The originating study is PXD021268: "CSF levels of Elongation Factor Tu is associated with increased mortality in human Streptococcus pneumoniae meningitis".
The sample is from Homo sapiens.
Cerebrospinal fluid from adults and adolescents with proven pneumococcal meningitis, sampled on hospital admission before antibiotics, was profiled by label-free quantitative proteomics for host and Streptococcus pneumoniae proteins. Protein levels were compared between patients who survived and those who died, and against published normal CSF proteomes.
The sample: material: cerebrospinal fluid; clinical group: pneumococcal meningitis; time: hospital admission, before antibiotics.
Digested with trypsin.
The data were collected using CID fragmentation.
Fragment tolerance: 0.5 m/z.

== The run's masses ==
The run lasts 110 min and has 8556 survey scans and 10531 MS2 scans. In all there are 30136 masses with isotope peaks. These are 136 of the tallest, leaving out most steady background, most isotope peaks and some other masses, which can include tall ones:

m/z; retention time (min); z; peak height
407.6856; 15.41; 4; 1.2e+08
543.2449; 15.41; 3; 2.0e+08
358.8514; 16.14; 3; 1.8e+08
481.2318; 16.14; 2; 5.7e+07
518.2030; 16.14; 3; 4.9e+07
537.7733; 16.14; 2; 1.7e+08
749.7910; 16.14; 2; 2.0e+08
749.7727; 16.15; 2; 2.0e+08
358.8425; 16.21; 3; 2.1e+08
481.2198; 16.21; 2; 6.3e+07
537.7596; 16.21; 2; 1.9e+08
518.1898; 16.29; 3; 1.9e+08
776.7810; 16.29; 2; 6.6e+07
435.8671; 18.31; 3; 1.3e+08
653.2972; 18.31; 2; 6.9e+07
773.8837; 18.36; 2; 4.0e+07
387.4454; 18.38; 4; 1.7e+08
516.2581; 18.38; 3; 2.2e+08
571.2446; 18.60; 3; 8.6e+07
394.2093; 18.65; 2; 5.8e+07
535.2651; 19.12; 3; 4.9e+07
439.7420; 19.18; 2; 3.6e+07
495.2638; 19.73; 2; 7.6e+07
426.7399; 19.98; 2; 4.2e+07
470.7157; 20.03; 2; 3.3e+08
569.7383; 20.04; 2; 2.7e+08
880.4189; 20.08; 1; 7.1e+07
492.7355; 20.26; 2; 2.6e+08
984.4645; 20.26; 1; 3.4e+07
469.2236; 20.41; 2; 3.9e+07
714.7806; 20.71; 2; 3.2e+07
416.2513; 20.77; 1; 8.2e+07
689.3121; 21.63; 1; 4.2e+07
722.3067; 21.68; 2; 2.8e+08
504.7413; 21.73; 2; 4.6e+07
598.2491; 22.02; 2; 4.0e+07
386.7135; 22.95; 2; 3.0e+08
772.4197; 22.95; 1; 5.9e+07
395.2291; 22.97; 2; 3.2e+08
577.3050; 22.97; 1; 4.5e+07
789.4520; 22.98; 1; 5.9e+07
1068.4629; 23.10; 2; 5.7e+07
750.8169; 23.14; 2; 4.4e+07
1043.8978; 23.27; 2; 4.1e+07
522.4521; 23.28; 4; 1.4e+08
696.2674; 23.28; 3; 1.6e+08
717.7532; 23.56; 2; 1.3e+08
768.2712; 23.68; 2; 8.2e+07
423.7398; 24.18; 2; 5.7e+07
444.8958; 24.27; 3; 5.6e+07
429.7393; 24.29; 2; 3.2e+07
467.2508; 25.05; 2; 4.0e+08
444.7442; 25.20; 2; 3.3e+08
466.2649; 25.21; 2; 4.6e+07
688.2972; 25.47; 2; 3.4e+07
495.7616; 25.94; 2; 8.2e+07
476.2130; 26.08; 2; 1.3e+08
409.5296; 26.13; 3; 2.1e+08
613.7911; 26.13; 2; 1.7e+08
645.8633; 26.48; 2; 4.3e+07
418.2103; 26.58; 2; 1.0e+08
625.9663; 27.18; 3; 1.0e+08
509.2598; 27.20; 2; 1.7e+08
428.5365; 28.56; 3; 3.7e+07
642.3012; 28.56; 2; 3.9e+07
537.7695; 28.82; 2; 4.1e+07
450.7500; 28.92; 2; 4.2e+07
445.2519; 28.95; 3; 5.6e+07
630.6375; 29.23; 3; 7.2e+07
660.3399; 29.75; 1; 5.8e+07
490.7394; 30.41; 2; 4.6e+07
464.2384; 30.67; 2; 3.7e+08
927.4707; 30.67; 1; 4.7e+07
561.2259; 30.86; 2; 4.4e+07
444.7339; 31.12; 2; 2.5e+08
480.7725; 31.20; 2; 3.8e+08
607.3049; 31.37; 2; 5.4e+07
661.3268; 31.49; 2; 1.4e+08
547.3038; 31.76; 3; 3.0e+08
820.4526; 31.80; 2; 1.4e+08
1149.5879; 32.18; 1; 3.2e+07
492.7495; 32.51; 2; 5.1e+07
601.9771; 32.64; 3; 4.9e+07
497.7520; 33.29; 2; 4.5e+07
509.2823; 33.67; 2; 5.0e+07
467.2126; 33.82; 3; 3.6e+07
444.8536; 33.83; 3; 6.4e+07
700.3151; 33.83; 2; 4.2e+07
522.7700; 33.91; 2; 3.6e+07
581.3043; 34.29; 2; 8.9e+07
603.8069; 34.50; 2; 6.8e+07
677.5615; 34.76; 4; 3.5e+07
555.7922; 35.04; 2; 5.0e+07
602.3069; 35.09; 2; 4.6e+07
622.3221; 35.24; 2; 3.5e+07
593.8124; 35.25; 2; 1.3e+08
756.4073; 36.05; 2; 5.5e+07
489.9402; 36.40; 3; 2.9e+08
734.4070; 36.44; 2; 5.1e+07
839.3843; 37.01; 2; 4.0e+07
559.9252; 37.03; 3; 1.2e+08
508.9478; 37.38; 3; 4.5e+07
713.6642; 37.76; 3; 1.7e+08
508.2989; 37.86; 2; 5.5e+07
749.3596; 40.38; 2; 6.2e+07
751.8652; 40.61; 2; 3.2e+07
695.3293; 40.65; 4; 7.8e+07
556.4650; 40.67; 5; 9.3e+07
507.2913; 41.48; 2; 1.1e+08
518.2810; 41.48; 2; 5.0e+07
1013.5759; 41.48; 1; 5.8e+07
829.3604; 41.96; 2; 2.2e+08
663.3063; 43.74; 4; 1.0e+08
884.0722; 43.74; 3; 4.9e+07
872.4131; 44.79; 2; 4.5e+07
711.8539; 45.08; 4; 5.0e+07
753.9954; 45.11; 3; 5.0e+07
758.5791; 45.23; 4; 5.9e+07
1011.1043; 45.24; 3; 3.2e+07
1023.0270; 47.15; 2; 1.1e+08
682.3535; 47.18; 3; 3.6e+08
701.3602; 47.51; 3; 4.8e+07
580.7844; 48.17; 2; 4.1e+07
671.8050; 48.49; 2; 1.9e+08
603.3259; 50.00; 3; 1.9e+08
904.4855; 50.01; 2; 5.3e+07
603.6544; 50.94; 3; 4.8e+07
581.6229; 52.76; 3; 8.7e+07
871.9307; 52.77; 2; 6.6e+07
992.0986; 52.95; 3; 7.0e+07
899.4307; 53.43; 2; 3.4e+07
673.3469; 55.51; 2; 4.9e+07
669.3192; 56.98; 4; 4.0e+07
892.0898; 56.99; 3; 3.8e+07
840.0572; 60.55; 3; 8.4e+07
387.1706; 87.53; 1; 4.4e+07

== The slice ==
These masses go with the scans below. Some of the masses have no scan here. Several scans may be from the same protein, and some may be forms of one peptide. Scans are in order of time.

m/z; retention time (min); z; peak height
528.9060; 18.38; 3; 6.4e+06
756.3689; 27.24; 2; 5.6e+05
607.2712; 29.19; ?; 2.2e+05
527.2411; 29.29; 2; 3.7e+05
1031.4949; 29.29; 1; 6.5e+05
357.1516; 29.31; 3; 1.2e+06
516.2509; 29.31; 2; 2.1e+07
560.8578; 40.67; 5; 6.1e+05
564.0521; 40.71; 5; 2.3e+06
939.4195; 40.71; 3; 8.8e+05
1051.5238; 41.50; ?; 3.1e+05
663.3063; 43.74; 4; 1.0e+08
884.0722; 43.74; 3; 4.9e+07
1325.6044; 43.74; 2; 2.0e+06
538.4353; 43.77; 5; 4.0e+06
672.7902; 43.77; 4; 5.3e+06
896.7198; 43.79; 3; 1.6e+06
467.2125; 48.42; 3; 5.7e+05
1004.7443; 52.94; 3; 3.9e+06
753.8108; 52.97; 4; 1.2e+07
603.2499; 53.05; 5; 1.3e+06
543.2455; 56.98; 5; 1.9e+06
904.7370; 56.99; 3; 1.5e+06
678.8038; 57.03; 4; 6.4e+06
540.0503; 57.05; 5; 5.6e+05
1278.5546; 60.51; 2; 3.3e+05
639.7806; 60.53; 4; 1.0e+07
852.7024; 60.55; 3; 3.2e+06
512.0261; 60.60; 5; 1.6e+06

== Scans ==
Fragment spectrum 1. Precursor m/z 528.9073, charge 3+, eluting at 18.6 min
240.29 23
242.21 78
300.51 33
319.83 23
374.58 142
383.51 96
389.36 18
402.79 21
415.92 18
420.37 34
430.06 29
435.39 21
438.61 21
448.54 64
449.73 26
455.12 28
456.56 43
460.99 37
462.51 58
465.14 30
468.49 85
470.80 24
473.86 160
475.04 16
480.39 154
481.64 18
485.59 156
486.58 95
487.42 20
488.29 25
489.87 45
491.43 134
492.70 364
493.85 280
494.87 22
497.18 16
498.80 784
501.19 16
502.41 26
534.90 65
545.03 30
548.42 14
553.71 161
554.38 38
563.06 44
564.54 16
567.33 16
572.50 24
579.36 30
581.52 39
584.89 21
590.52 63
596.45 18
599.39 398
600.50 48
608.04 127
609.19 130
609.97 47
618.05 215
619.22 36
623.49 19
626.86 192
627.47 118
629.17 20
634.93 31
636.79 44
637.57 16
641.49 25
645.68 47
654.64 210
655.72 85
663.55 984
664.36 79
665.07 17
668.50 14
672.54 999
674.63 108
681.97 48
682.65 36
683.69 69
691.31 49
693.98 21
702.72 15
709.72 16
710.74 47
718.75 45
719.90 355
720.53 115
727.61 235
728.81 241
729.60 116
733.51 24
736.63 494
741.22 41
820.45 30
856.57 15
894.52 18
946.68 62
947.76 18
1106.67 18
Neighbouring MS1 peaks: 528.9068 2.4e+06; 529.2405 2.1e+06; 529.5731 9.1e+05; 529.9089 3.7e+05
Peak assignments: -
Top hit: no reliable match

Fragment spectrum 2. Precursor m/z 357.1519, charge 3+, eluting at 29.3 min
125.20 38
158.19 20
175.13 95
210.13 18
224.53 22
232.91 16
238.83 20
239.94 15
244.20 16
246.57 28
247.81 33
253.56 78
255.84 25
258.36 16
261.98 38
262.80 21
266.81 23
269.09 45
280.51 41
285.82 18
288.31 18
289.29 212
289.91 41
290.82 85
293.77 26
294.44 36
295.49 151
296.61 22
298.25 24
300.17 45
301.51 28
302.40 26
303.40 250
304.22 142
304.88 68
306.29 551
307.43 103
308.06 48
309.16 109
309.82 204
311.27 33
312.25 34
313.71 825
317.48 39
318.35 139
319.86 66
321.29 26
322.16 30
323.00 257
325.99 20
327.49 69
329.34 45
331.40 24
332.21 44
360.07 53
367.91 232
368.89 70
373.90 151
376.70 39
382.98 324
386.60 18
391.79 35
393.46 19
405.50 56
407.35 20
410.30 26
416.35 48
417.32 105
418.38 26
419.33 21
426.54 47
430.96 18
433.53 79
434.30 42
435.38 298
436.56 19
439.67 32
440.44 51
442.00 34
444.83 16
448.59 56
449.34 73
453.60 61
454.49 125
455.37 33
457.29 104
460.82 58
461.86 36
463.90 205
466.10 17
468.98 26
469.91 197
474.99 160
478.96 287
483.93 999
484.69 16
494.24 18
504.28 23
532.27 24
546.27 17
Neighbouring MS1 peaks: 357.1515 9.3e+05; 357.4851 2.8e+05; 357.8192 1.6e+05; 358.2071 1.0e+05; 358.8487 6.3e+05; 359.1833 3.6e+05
Peak assignments: -
Top hit: unknown

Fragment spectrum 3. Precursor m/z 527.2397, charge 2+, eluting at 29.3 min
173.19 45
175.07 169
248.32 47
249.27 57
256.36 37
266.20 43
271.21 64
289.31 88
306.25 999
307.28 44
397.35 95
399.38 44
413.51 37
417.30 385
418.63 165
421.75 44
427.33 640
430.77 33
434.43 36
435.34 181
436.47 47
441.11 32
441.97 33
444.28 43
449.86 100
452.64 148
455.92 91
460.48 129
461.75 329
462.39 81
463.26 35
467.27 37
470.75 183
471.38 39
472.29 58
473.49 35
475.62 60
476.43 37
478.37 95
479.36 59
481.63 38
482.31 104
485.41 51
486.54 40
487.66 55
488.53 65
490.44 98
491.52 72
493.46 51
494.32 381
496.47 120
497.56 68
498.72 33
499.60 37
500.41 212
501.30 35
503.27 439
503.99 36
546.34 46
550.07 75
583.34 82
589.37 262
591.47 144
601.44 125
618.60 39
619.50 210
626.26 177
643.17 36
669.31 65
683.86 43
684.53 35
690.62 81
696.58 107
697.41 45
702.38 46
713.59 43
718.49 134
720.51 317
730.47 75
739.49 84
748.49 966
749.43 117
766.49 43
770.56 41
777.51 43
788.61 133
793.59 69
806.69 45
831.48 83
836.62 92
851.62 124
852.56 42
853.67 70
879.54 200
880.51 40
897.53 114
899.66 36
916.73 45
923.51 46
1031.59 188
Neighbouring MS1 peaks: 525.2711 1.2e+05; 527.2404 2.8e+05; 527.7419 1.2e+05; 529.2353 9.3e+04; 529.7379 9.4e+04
Peak assignments: {"306.25": "y2", "435.34": "y3", "427.33": "y7 2+", "470.75": "y8 2+", "619.50": "b6", "748.49": "b7", "879.54": "b8", "289.31": "y2-NH3", "417.30": "y3-H2O", "923.51": "y8-NH3", "601.44": "b6-H2O", "730.47": "b7-H2O", "173.19": "a2", "591.47": "a6", "720.51": "a7", "436.47": "y3 13C", "749.43": "b7 13C", "880.51": "b8 13C"}
Top hit: LSPLGEEMR, carrying a sodium ion in place of a proton (+21.982 Da) at an undetermined site
How sure: 0.90
Other candidates: none

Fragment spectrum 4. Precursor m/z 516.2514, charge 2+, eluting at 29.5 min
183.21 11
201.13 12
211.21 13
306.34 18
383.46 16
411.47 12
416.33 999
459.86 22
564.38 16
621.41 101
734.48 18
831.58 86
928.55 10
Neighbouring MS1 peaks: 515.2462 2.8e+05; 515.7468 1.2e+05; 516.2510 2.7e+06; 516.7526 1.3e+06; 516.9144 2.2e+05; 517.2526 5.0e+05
Against scan 3, this peptide measures about 21.98 Da lighter. The peaks in common include that scan's y2. Moved by the same mass, divided by the ion's charge: scan 3's y7 2+ to 416.33, y8 2+ to 459.86.
Peak assignments: {"306.34": "y2", "621.41": "y5", "831.58": "y7", "416.33": "y7 2+", "459.86": "y8 2+", "411.47": "b4", "183.21": "b2-H2O"}
Top hit: LSPLGEEMR
How sure: 0.99
Other candidates: none

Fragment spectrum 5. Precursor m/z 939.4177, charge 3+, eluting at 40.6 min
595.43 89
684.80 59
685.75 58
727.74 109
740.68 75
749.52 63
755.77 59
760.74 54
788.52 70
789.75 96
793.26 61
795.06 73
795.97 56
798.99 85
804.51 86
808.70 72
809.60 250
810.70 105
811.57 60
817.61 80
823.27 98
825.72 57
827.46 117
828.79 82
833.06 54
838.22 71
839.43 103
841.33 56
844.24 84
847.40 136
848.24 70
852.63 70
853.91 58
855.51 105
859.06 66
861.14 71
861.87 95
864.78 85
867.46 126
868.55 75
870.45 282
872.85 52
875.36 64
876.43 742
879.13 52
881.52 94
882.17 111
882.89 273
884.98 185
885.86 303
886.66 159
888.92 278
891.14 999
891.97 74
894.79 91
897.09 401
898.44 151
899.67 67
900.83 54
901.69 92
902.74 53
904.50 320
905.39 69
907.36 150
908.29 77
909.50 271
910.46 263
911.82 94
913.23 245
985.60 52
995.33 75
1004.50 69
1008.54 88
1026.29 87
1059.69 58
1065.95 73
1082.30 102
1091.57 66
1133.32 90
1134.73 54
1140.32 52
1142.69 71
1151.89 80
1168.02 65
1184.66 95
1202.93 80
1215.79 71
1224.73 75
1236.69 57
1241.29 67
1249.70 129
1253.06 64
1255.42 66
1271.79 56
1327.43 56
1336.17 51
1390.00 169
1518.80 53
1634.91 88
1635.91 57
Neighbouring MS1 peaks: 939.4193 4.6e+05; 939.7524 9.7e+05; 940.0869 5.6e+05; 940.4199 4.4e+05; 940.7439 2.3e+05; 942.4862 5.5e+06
Peak assignments: -
Top hit: no reliable match

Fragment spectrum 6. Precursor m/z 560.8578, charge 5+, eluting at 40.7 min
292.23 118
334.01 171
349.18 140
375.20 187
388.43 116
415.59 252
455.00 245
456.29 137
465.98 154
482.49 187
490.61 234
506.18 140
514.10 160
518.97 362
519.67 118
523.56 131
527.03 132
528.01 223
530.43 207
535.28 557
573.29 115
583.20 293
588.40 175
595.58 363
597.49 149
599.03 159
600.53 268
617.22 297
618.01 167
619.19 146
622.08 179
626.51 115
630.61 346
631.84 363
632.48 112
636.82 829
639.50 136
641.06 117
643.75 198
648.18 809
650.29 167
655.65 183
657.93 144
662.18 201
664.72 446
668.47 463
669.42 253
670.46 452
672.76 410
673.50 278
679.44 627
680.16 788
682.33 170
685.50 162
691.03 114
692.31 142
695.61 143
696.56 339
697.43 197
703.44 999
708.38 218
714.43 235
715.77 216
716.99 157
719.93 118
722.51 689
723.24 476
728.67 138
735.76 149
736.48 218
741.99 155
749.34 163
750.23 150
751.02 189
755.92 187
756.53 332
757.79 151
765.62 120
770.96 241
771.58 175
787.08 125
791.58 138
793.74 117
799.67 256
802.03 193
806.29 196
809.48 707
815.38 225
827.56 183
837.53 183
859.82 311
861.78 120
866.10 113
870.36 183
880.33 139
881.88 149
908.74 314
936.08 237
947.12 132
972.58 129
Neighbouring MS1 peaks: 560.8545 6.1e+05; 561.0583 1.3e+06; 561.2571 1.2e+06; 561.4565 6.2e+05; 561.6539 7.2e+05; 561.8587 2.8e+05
Peak assignments: -
Top hit: unidentified

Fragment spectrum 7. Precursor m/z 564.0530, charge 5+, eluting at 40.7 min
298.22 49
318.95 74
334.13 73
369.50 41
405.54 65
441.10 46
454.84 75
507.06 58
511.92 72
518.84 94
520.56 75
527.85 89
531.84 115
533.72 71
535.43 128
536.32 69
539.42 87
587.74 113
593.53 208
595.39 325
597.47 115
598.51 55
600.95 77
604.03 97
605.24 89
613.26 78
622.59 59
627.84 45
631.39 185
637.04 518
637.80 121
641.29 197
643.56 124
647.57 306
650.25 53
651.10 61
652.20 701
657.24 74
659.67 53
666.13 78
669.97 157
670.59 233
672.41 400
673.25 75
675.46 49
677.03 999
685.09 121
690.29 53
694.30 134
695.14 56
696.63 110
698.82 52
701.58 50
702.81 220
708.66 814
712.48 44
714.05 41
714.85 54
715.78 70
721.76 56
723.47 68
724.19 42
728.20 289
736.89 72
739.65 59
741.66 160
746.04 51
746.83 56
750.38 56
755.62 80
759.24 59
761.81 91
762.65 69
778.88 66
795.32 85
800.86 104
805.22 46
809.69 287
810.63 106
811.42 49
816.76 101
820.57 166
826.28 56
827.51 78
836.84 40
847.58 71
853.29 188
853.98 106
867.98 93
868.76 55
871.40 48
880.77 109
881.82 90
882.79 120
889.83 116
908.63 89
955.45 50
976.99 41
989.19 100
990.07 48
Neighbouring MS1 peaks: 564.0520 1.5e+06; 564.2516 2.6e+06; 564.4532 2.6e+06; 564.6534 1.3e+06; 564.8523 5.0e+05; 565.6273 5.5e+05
Peak assignments: {"535.43": "y4", "889.83": "y14 2+", "593.53": "y14 3+", "637.04": "y15 3+", "708.66": "y17 3+", "741.66": "y18 3+", "595.39": "b5", "694.30": "b6", "908.63": "b8", "809.69": "y13 2+ or b7", "695.14": "b6 13C"}
Top hit: LVRPEVDVMC[Carbamidomethyl]TAFHDNEETFLKK with a calcium ion in place of two protons (+37.947 Da) (unlocalised)
How sure: 0.90
Other candidates: none

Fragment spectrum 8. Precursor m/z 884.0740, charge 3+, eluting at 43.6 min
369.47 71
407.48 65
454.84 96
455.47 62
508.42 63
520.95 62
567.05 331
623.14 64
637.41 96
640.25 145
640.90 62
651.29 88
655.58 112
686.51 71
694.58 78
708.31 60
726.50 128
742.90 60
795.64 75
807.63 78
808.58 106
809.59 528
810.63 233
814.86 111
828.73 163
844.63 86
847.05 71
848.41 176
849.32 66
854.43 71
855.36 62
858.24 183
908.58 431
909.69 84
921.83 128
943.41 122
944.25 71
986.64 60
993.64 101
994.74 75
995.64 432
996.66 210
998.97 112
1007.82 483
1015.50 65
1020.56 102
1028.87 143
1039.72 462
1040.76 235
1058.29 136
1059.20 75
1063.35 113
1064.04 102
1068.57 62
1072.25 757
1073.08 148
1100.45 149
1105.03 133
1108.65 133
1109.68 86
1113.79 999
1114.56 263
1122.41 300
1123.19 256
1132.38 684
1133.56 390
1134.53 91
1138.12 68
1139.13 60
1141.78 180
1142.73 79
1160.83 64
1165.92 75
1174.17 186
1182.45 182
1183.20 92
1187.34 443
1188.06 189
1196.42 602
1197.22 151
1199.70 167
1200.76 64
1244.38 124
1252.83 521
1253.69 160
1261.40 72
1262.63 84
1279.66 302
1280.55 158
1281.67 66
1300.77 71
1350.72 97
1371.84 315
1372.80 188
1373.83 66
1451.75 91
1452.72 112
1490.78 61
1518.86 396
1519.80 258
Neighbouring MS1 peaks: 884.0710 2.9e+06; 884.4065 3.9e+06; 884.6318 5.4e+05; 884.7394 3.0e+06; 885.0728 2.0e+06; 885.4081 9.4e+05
Peak assignments: {"407.48": "y3", "508.42": "y4", "637.41": "y5", "995.64": "y8", "567.05": "y9 2+", "1279.66": "y10", "1350.72": "y11", "1451.75": "y12", "726.50": "y12 2+", "921.83": "y15 2+", "1028.87": "y17 2+", "1141.78": "y19 2+", "369.47": "b3", "694.58": "b6", "809.59": "b7", "908.58": "b8", "454.84": "b8 2+", "1039.72": "b9", "1199.70": "b10", "1300.77": "b11", "1371.84": "b12", "686.51": "b12 2+", "1518.86": "b13", "828.73": "b14 2+", "1007.82": "b17 2+", "1072.25": "b18 2+", "1196.42": "b20 2+", "1252.83": "b21 2+", "1113.79": "b19-H2O 2+", "1187.34": "b20-H2O 2+", "810.63": "b7 13C", "909.69": "b8 13C", "996.66": "y8 13C", "1040.76": "b9 13C", "1200.76": "b10 13C", "1280.55": "y10 13C", "1372.80": "b12 13C", "1519.80": "b13 13C"}
Top hit: LVRPEVDVMC[Carbamidomethyl]TAFHDNEETFLK
How sure: 0.99
Other candidates: none

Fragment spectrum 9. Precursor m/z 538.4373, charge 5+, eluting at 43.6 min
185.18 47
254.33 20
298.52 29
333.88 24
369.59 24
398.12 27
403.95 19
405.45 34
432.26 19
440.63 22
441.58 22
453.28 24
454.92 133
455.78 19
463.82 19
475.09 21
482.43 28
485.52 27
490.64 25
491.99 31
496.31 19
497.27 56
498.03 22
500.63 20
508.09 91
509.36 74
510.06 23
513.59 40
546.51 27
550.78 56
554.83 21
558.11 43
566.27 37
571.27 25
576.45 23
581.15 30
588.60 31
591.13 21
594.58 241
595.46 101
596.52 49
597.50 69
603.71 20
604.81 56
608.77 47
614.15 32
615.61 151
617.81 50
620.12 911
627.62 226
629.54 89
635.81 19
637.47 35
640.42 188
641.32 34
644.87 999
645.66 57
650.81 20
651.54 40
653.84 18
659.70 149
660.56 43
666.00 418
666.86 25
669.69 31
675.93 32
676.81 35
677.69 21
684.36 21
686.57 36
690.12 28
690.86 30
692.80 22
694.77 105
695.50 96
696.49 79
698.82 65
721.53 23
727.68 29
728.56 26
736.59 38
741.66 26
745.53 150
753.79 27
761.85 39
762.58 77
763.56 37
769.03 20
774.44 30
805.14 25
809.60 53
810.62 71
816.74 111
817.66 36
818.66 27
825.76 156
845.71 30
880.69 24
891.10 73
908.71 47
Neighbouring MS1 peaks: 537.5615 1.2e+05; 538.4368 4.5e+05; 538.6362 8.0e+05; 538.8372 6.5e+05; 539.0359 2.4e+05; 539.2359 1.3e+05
Peak assignments: -
Top hit: no reliable match

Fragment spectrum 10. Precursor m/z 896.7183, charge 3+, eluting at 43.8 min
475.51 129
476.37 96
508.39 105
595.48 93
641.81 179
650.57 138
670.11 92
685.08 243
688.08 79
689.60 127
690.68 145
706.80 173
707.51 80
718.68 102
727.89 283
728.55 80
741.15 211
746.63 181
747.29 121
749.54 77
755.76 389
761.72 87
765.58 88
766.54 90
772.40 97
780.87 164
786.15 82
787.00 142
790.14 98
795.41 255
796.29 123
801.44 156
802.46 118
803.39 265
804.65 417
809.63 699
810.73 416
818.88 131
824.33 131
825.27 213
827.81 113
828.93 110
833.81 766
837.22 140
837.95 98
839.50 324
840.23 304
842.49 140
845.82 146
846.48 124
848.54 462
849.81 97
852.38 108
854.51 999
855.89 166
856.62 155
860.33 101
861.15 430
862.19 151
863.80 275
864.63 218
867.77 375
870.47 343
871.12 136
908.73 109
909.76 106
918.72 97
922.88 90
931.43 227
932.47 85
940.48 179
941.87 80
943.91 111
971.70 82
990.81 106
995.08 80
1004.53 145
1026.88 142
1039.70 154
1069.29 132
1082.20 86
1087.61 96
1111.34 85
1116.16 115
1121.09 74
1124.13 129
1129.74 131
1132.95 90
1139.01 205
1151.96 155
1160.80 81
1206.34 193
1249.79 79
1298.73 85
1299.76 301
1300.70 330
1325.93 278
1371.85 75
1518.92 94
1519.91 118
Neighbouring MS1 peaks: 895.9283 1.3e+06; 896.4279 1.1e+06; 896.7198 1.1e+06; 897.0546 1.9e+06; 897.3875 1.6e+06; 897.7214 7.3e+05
Compared with scan 8, this peptide measures about 37.93 Da heavier. Shared peaks include scan 8's b7, b8, b9, b11, b12, b13 and y4. Moved by the same mass, divided by the ion's charge: that scan's b17 2+ to 1026.88, y15 2+ to 940.48, y19 2+ to 1160.80.
Peak assignments: {"508.39": "y4", "804.65": "y6", "940.48": "y15 2+", "1160.80": "y19 2+", "595.48": "b5", "809.63": "b7", "908.73": "b8", "1039.70": "b9", "1300.70": "b11", "1371.85": "b12", "1518.92": "b13", "1026.88": "b17 2+", "848.54": "b21 3+", "810.73": "b7 13C"}
Top hit: LVRPEVDVMC[Carbamidomethyl]TAFHDNEETFLK with a calcium ion in place of two protons (+37.947 Da); the site is not settled
How sure: 0.90
Other candidates: none

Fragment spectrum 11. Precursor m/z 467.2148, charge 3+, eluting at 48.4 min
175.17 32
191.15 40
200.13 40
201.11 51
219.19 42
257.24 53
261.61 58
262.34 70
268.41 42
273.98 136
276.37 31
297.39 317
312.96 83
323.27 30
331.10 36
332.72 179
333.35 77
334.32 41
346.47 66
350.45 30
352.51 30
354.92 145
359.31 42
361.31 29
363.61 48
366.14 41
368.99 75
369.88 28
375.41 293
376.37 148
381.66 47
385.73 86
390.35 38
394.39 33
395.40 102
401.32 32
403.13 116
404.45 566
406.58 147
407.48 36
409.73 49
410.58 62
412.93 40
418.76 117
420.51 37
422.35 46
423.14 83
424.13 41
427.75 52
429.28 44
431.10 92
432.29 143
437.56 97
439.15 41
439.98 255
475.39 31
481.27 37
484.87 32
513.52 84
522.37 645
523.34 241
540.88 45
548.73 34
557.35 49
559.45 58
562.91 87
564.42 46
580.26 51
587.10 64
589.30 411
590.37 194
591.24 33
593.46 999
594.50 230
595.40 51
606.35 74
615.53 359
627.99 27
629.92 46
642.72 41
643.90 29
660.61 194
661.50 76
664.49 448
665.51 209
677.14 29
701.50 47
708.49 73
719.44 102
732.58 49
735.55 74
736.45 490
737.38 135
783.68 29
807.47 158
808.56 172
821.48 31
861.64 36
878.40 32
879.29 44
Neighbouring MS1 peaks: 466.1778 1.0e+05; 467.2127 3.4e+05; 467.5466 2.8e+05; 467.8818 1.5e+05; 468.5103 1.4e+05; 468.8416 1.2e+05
Peak assignments: {"375.41": "y3", "522.37": "y4", "593.46": "y5", "297.39": "y5 2+", "664.49": "y6", "332.72": "y6 2+", "406.58": "y7 2+", "359.31": "b3", "589.30": "b5", "736.45": "b6", "807.47": "b7", "404.45": "b7 2+", "878.40": "b8", "439.98": "b8 2+", "513.52": "b9 2+", "562.91": "b10 2+", "395.40": "b7-H2O 2+", "523.34": "y4 13C", "590.37": "b5 13C", "594.50": "y5 13C", "665.51": "y6 13C", "737.38": "b6 13C"}
Top hit: [Carbamidomethyl]-AVMDDFAAFVEK
How sure: 0.40
Other candidates: AVM[Carbamidomethyl]DDFAAFVEK (0.25); AVMDD[Carbamidomethyl]FAAFVEK (0.05); AVMD[Carbamidomethyl]DFAAFVEK (0.05)
Same sequence; the site is what is uncertain.

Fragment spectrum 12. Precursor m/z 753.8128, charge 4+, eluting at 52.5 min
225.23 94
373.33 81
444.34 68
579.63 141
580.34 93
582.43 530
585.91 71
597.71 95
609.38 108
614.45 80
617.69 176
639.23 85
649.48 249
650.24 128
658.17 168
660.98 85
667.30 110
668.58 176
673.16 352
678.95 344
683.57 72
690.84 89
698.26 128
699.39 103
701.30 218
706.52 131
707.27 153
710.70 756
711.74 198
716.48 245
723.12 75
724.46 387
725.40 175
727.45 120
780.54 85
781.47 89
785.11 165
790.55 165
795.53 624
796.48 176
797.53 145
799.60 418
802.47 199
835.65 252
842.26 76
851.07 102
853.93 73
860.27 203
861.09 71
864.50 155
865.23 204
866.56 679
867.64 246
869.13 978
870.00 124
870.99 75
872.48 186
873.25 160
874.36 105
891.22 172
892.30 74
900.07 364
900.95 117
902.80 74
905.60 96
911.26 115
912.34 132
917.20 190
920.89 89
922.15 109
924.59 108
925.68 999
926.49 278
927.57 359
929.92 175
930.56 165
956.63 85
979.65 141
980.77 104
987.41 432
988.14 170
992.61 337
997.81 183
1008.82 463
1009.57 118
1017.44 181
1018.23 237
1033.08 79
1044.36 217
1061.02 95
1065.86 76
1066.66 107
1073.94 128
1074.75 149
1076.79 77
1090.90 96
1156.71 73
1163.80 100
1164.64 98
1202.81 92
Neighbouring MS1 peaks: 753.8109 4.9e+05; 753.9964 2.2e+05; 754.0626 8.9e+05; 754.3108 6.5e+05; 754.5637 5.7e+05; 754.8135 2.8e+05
Peak assignments: {"609.38": "y5", "724.46": "y6", "795.53": "y7", "866.56": "y8", "979.65": "y9", "1066.66": "y10", "1163.80": "y11", "582.43": "y11 2+", "799.60": "y15 2+", "865.23": "y16 2+", "987.41": "y18 2+", "1044.36": "y19 2+", "225.23": "b2", "698.26": "b6", "869.13": "b15 2+", "925.68": "b16 2+", "1017.44": "b18 2+", "1202.81": "b22 2+", "444.34": "y4-H2O", "725.40": "y6 13C", "796.48": "y7 13C", "867.64": "y8 13C", "980.77": "y9 13C"}
Top hit: SHC[Carbamidomethyl]IAEVENDEMPADLPSLAADFVESK with a potassium ion in place of a proton (+37.956 Da) (unlocalised)
How sure: 0.90
Other candidates: none

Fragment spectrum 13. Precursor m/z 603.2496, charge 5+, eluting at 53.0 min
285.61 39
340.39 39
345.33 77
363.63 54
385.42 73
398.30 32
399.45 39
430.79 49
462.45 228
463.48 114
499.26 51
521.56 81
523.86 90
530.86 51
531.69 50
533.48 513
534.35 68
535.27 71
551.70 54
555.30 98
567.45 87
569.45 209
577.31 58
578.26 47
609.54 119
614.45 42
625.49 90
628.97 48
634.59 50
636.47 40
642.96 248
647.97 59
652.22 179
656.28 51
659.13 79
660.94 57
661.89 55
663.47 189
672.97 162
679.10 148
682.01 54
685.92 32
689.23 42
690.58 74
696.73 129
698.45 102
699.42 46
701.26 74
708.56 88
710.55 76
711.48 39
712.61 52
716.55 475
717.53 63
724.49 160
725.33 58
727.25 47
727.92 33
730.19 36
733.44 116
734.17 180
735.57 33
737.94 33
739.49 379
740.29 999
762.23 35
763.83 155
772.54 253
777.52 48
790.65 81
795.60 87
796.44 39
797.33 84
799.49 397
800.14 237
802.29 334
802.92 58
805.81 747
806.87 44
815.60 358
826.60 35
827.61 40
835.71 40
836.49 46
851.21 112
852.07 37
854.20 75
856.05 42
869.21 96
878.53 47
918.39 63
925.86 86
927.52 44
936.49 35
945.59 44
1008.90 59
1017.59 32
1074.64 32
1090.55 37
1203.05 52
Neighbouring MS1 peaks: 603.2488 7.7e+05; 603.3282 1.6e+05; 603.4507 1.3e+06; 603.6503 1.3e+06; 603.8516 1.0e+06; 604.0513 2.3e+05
The same neutral mass as scan 12, in a different charge state. Recurring here: scan 12's b6, b15 2+, b16 2+, y5, y6, y7 and y15 2+.
Peak assignments: {"462.45": "y4", "609.54": "y5", "724.49": "y6", "795.60": "y7", "799.49": "y15 2+", "385.42": "b3", "569.45": "b5", "698.45": "b6", "797.33": "b7", "642.96": "b11 2+", "708.56": "b12 2+", "869.21": "b15 2+", "925.86": "b16 2+", "790.65": "y15-H2O 2+", "699.42": "b6 13C", "725.33": "y6 13C", "796.44": "y7 13C"}
Top hit: SHC[Carbamidomethyl]IAEVENDEMPADLPSLAADFVESK plus a potassium ion in place of a proton (+37.956 Da), site not determined
How sure: 0.90
Other candidates: none

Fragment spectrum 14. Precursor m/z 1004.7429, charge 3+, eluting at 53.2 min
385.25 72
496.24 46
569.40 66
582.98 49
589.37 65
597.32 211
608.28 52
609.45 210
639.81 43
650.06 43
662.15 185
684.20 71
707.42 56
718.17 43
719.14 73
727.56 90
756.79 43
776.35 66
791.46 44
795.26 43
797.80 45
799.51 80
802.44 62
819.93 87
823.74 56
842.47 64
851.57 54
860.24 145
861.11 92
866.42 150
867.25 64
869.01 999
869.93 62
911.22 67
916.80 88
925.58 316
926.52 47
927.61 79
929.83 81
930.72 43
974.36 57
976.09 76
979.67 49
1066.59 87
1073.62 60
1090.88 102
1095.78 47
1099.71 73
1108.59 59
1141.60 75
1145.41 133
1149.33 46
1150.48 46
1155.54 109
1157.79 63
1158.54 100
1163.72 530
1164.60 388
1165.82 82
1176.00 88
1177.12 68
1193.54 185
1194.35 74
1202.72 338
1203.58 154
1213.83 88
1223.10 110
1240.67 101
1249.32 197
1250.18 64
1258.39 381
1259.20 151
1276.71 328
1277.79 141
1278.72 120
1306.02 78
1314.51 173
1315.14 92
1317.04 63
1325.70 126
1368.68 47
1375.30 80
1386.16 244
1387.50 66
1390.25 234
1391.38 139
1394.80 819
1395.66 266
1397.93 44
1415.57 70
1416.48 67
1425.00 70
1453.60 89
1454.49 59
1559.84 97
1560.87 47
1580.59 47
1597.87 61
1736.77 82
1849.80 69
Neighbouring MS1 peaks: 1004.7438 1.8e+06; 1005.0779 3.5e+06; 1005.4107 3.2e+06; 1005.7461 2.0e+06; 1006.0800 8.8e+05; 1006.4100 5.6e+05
Same neutral mass as scan 13, at another charge and at about the same time. A modification may sit on another residue here, which would move the fragments between the two sites. The peaks in common include that scan's b3, b5, b15 2+, b16 2+, y5 and y15 2+.
Peak assignments: {"609.45": "y5", "866.42": "y8", "979.67": "y9", "1066.59": "y10", "1163.72": "y11", "1276.71": "y12", "1597.87": "y15", "799.51": "y15 2+", "929.83": "y17 2+", "1108.59": "y20 2+", "1258.39": "y23 2+", "1314.51": "y24 2+", "1394.80": "y25 2+", "385.25": "b3", "569.40": "b5", "1155.54": "b10", "1415.57": "b12", "756.79": "b13 2+", "1736.77": "b15", "869.01": "b15 2+", "1849.80": "b16", "925.58": "b16 2+", "1145.41": "b21 2+", "1202.72": "b22 2+", "1325.70": "b24 2+", "1390.25": "b25 2+", "1213.83": "y22-H2O 2+", "1249.32": "y23-H2O 2+", "1193.54": "b22-H2O 2+", "860.24": "b15-H2O 2+ or b15-NH3 2+", "916.80": "b16-H2O 2+ or b16-NH3 2+", "867.25": "y8 13C", "1164.60": "y11 13C", "1277.79": "y12 13C", "1416.48": "b12 13C"}
Top hit: SHC[Carbamidomethyl]IAEVENDEMPADLPSLAADFVESK, carrying a calcium ion in place of two protons (+37.947 Da) at an undetermined site
How sure: 0.90
Other candidates: none

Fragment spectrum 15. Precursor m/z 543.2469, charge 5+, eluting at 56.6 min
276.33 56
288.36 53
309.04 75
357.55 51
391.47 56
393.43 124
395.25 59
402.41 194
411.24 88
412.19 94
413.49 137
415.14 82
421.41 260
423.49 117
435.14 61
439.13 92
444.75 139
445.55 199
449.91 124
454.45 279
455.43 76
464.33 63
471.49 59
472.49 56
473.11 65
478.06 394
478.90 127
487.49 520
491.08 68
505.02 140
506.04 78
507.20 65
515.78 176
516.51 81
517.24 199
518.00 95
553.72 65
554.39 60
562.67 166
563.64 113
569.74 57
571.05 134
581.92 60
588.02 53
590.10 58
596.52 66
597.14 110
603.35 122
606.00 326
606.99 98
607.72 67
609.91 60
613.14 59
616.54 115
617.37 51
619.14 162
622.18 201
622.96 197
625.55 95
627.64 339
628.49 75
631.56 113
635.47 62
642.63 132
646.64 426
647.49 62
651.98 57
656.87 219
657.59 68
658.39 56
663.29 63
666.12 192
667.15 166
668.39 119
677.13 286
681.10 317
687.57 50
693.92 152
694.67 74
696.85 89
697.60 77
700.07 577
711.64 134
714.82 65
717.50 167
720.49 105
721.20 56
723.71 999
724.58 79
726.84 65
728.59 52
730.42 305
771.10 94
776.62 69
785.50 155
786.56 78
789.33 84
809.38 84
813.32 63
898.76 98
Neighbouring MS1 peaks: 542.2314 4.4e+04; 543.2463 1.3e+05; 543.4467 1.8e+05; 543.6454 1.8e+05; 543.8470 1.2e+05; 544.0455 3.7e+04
Peak assignments: {"625.55": "y5", "785.50": "y6", "627.64": "y10 2+", "677.13": "y11 2+", "606.00": "y15 3+", "700.07": "y17 3+", "723.71": "y18 3+", "681.10": "b11 2+", "730.42": "b12 2+", "395.25": "y3-H2O", "449.91": "b7 2+ or y7 2+", "786.56": "y6 13C"}
Top hit: RMPC[Carbamidomethyl]AEDYLSVVLNQLC[Carbamidomethyl]VLHEK plus a potassium ion in place of a proton (+37.956 Da), site not determined
How sure: 0.90
Other candidates: none

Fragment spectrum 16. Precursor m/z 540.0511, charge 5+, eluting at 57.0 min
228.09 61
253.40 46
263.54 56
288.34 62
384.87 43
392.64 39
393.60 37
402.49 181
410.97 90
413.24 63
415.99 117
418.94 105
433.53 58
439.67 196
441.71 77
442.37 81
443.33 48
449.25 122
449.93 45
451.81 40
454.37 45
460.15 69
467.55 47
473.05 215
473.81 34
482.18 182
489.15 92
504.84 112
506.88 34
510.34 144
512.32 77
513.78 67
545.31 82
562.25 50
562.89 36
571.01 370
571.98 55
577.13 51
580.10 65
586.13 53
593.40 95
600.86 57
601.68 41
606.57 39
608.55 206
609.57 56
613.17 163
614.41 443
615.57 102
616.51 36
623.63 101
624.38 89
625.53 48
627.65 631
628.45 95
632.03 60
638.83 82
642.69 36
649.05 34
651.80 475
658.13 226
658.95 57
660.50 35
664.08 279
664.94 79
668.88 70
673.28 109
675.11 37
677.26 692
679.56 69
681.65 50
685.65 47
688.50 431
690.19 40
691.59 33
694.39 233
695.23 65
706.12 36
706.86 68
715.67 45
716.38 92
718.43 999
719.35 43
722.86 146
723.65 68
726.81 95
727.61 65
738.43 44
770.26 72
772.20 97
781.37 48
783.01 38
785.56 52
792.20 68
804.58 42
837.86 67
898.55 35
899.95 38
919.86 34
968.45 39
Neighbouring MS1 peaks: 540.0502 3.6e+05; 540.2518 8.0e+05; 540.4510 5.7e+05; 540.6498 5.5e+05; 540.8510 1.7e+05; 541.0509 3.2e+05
Peak assignments: -
Top hit: unassigned

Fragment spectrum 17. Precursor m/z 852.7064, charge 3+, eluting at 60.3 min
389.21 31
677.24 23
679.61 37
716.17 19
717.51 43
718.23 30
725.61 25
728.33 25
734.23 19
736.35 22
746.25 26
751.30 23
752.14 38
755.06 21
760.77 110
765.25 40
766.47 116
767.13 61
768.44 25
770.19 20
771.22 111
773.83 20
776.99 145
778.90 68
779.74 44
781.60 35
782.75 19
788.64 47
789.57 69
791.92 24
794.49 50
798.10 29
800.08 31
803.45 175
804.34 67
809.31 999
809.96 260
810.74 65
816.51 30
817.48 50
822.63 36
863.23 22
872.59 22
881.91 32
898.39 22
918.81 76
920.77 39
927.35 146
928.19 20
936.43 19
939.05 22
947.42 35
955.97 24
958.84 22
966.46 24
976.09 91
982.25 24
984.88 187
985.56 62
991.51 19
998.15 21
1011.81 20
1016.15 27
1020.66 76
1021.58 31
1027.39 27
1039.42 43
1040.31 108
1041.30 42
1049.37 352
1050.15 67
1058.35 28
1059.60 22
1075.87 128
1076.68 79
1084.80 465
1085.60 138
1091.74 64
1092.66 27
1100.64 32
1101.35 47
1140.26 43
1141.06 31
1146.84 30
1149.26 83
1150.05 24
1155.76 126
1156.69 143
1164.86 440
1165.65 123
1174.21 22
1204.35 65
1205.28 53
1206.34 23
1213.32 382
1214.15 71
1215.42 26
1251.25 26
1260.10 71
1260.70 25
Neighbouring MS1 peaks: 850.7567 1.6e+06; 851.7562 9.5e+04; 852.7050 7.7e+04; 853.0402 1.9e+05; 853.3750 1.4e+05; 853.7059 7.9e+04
Peak assignments: {"898.39": "y7", "984.88": "y16 2+", "1049.37": "y17 2+", "1084.80": "y18 2+", "1164.86": "y19 2+", "776.99": "y19 3+", "1213.32": "y20 2+", "809.31": "y20 3+", "389.21": "b3", "1155.76": "y19-H2O 2+", "1040.31": "y17-H2O 2+ or y17-NH3 2+", "1075.87": "y18-H2O 2+ or y18-NH3 2+"}
Top hit: MPC[Carbamidomethyl]AEDYLSVVLNQLC[Carbamidomethyl]VLHEK with a calcium ion in place of two protons (+37.947 Da); the site is not settled
How sure: 0.90
Other candidates: none

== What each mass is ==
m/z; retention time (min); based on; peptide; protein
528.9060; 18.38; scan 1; no label; -
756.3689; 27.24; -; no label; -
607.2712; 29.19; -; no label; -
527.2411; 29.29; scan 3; LSPLGEEMR plus a sodium ion in place of a proton (+21.982 Da), site not determined; APOA1
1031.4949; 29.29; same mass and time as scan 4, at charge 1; LSPLGEEMR; APOA1
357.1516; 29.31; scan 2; no label; -
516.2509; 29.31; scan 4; LSPLGEEMR; APOA1
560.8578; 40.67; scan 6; no label; -
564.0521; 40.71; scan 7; LVRPEVDVMC[Carbamidomethyl]TAFHDNEETFLKK, carrying a calcium ion in place of two protons (+37.947 Da) at an undetermined site; ALB
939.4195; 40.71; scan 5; no label; -
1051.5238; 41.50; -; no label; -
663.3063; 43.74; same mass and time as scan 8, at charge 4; LVRPEVDVMC[Carbamidomethyl]TAFHDNEETFLK; ALB
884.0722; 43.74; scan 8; LVRPEVDVMC[Carbamidomethyl]TAFHDNEETFLK; ALB
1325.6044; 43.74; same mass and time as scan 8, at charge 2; LVRPEVDVMC[Carbamidomethyl]TAFHDNEETFLK; ALB
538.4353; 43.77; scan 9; no label; -
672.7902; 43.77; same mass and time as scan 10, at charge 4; LVRPEVDVMC[Carbamidomethyl]TAFHDNEETFLK with a calcium ion in place of two protons (+37.947 Da) (unlocalised); ALB
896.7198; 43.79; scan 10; LVRPEVDVMC[Carbamidomethyl]TAFHDNEETFLK plus a calcium ion in place of two protons (+37.947 Da), site not determined; ALB
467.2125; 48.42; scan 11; [Carbamidomethyl]-AVMDDFAAFVEK (only a guess); ALB, if the peptide is right
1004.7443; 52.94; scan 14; SHC[Carbamidomethyl]IAEVENDEMPADLPSLAADFVESK + a calcium ion in place of two protons (+37.947 Da) (site open); ALB
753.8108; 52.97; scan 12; SHC[Carbamidomethyl]IAEVENDEMPADLPSLAADFVESK + a potassium ion in place of a proton (+37.956 Da) (site open); ALB
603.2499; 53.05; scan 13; SHC[Carbamidomethyl]IAEVENDEMPADLPSLAADFVESK with a potassium ion in place of a proton (+37.956 Da) (unlocalised); ALB
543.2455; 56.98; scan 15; RMPC[Carbamidomethyl]AEDYLSVVLNQLC[Carbamidomethyl]VLHEK, carrying a potassium ion in place of a proton (+37.956 Da) at an undetermined site; ALB
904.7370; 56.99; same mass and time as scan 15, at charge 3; RMPC[Carbamidomethyl]AEDYLSVVLNQLC[Carbamidomethyl]VLHEK plus a potassium ion in place of a proton (+37.956 Da), site not determined; ALB
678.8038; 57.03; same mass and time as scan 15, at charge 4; RMPC[Carbamidomethyl]AEDYLSVVLNQLC[Carbamidomethyl]VLHEK with a potassium ion in place of a proton (+37.956 Da); the site is not settled; ALB
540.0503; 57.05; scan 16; no label; -
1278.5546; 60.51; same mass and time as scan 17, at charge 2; MPC[Carbamidomethyl]AEDYLSVVLNQLC[Carbamidomethyl]VLHEK, carrying a calcium ion in place of two protons (+37.947 Da) at an undetermined site; ALB
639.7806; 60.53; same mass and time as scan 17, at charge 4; MPC[Carbamidomethyl]AEDYLSVVLNQLC[Carbamidomethyl]VLHEK + a calcium ion in place of two protons (+37.947 Da) (site open); ALB
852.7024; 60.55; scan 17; MPC[Carbamidomethyl]AEDYLSVVLNQLC[Carbamidomethyl]VLHEK plus a calcium ion in place of two protons (+37.947 Da), site not determined; ALB
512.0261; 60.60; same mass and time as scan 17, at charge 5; MPC[Carbamidomethyl]AEDYLSVVLNQLC[Carbamidomethyl]VLHEK and a calcium ion in place of two protons (+37.947 Da), position not fixed by the fragments; ALB

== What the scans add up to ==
- Scans 7, 8, 10, 12, 13, 14, 15 and 17: 5 peptides of Albumin (ALB, P02768). These scans cover residues 139-161, 311-337 and 469-490 of its 609 residues. Scan 11 may belong here too.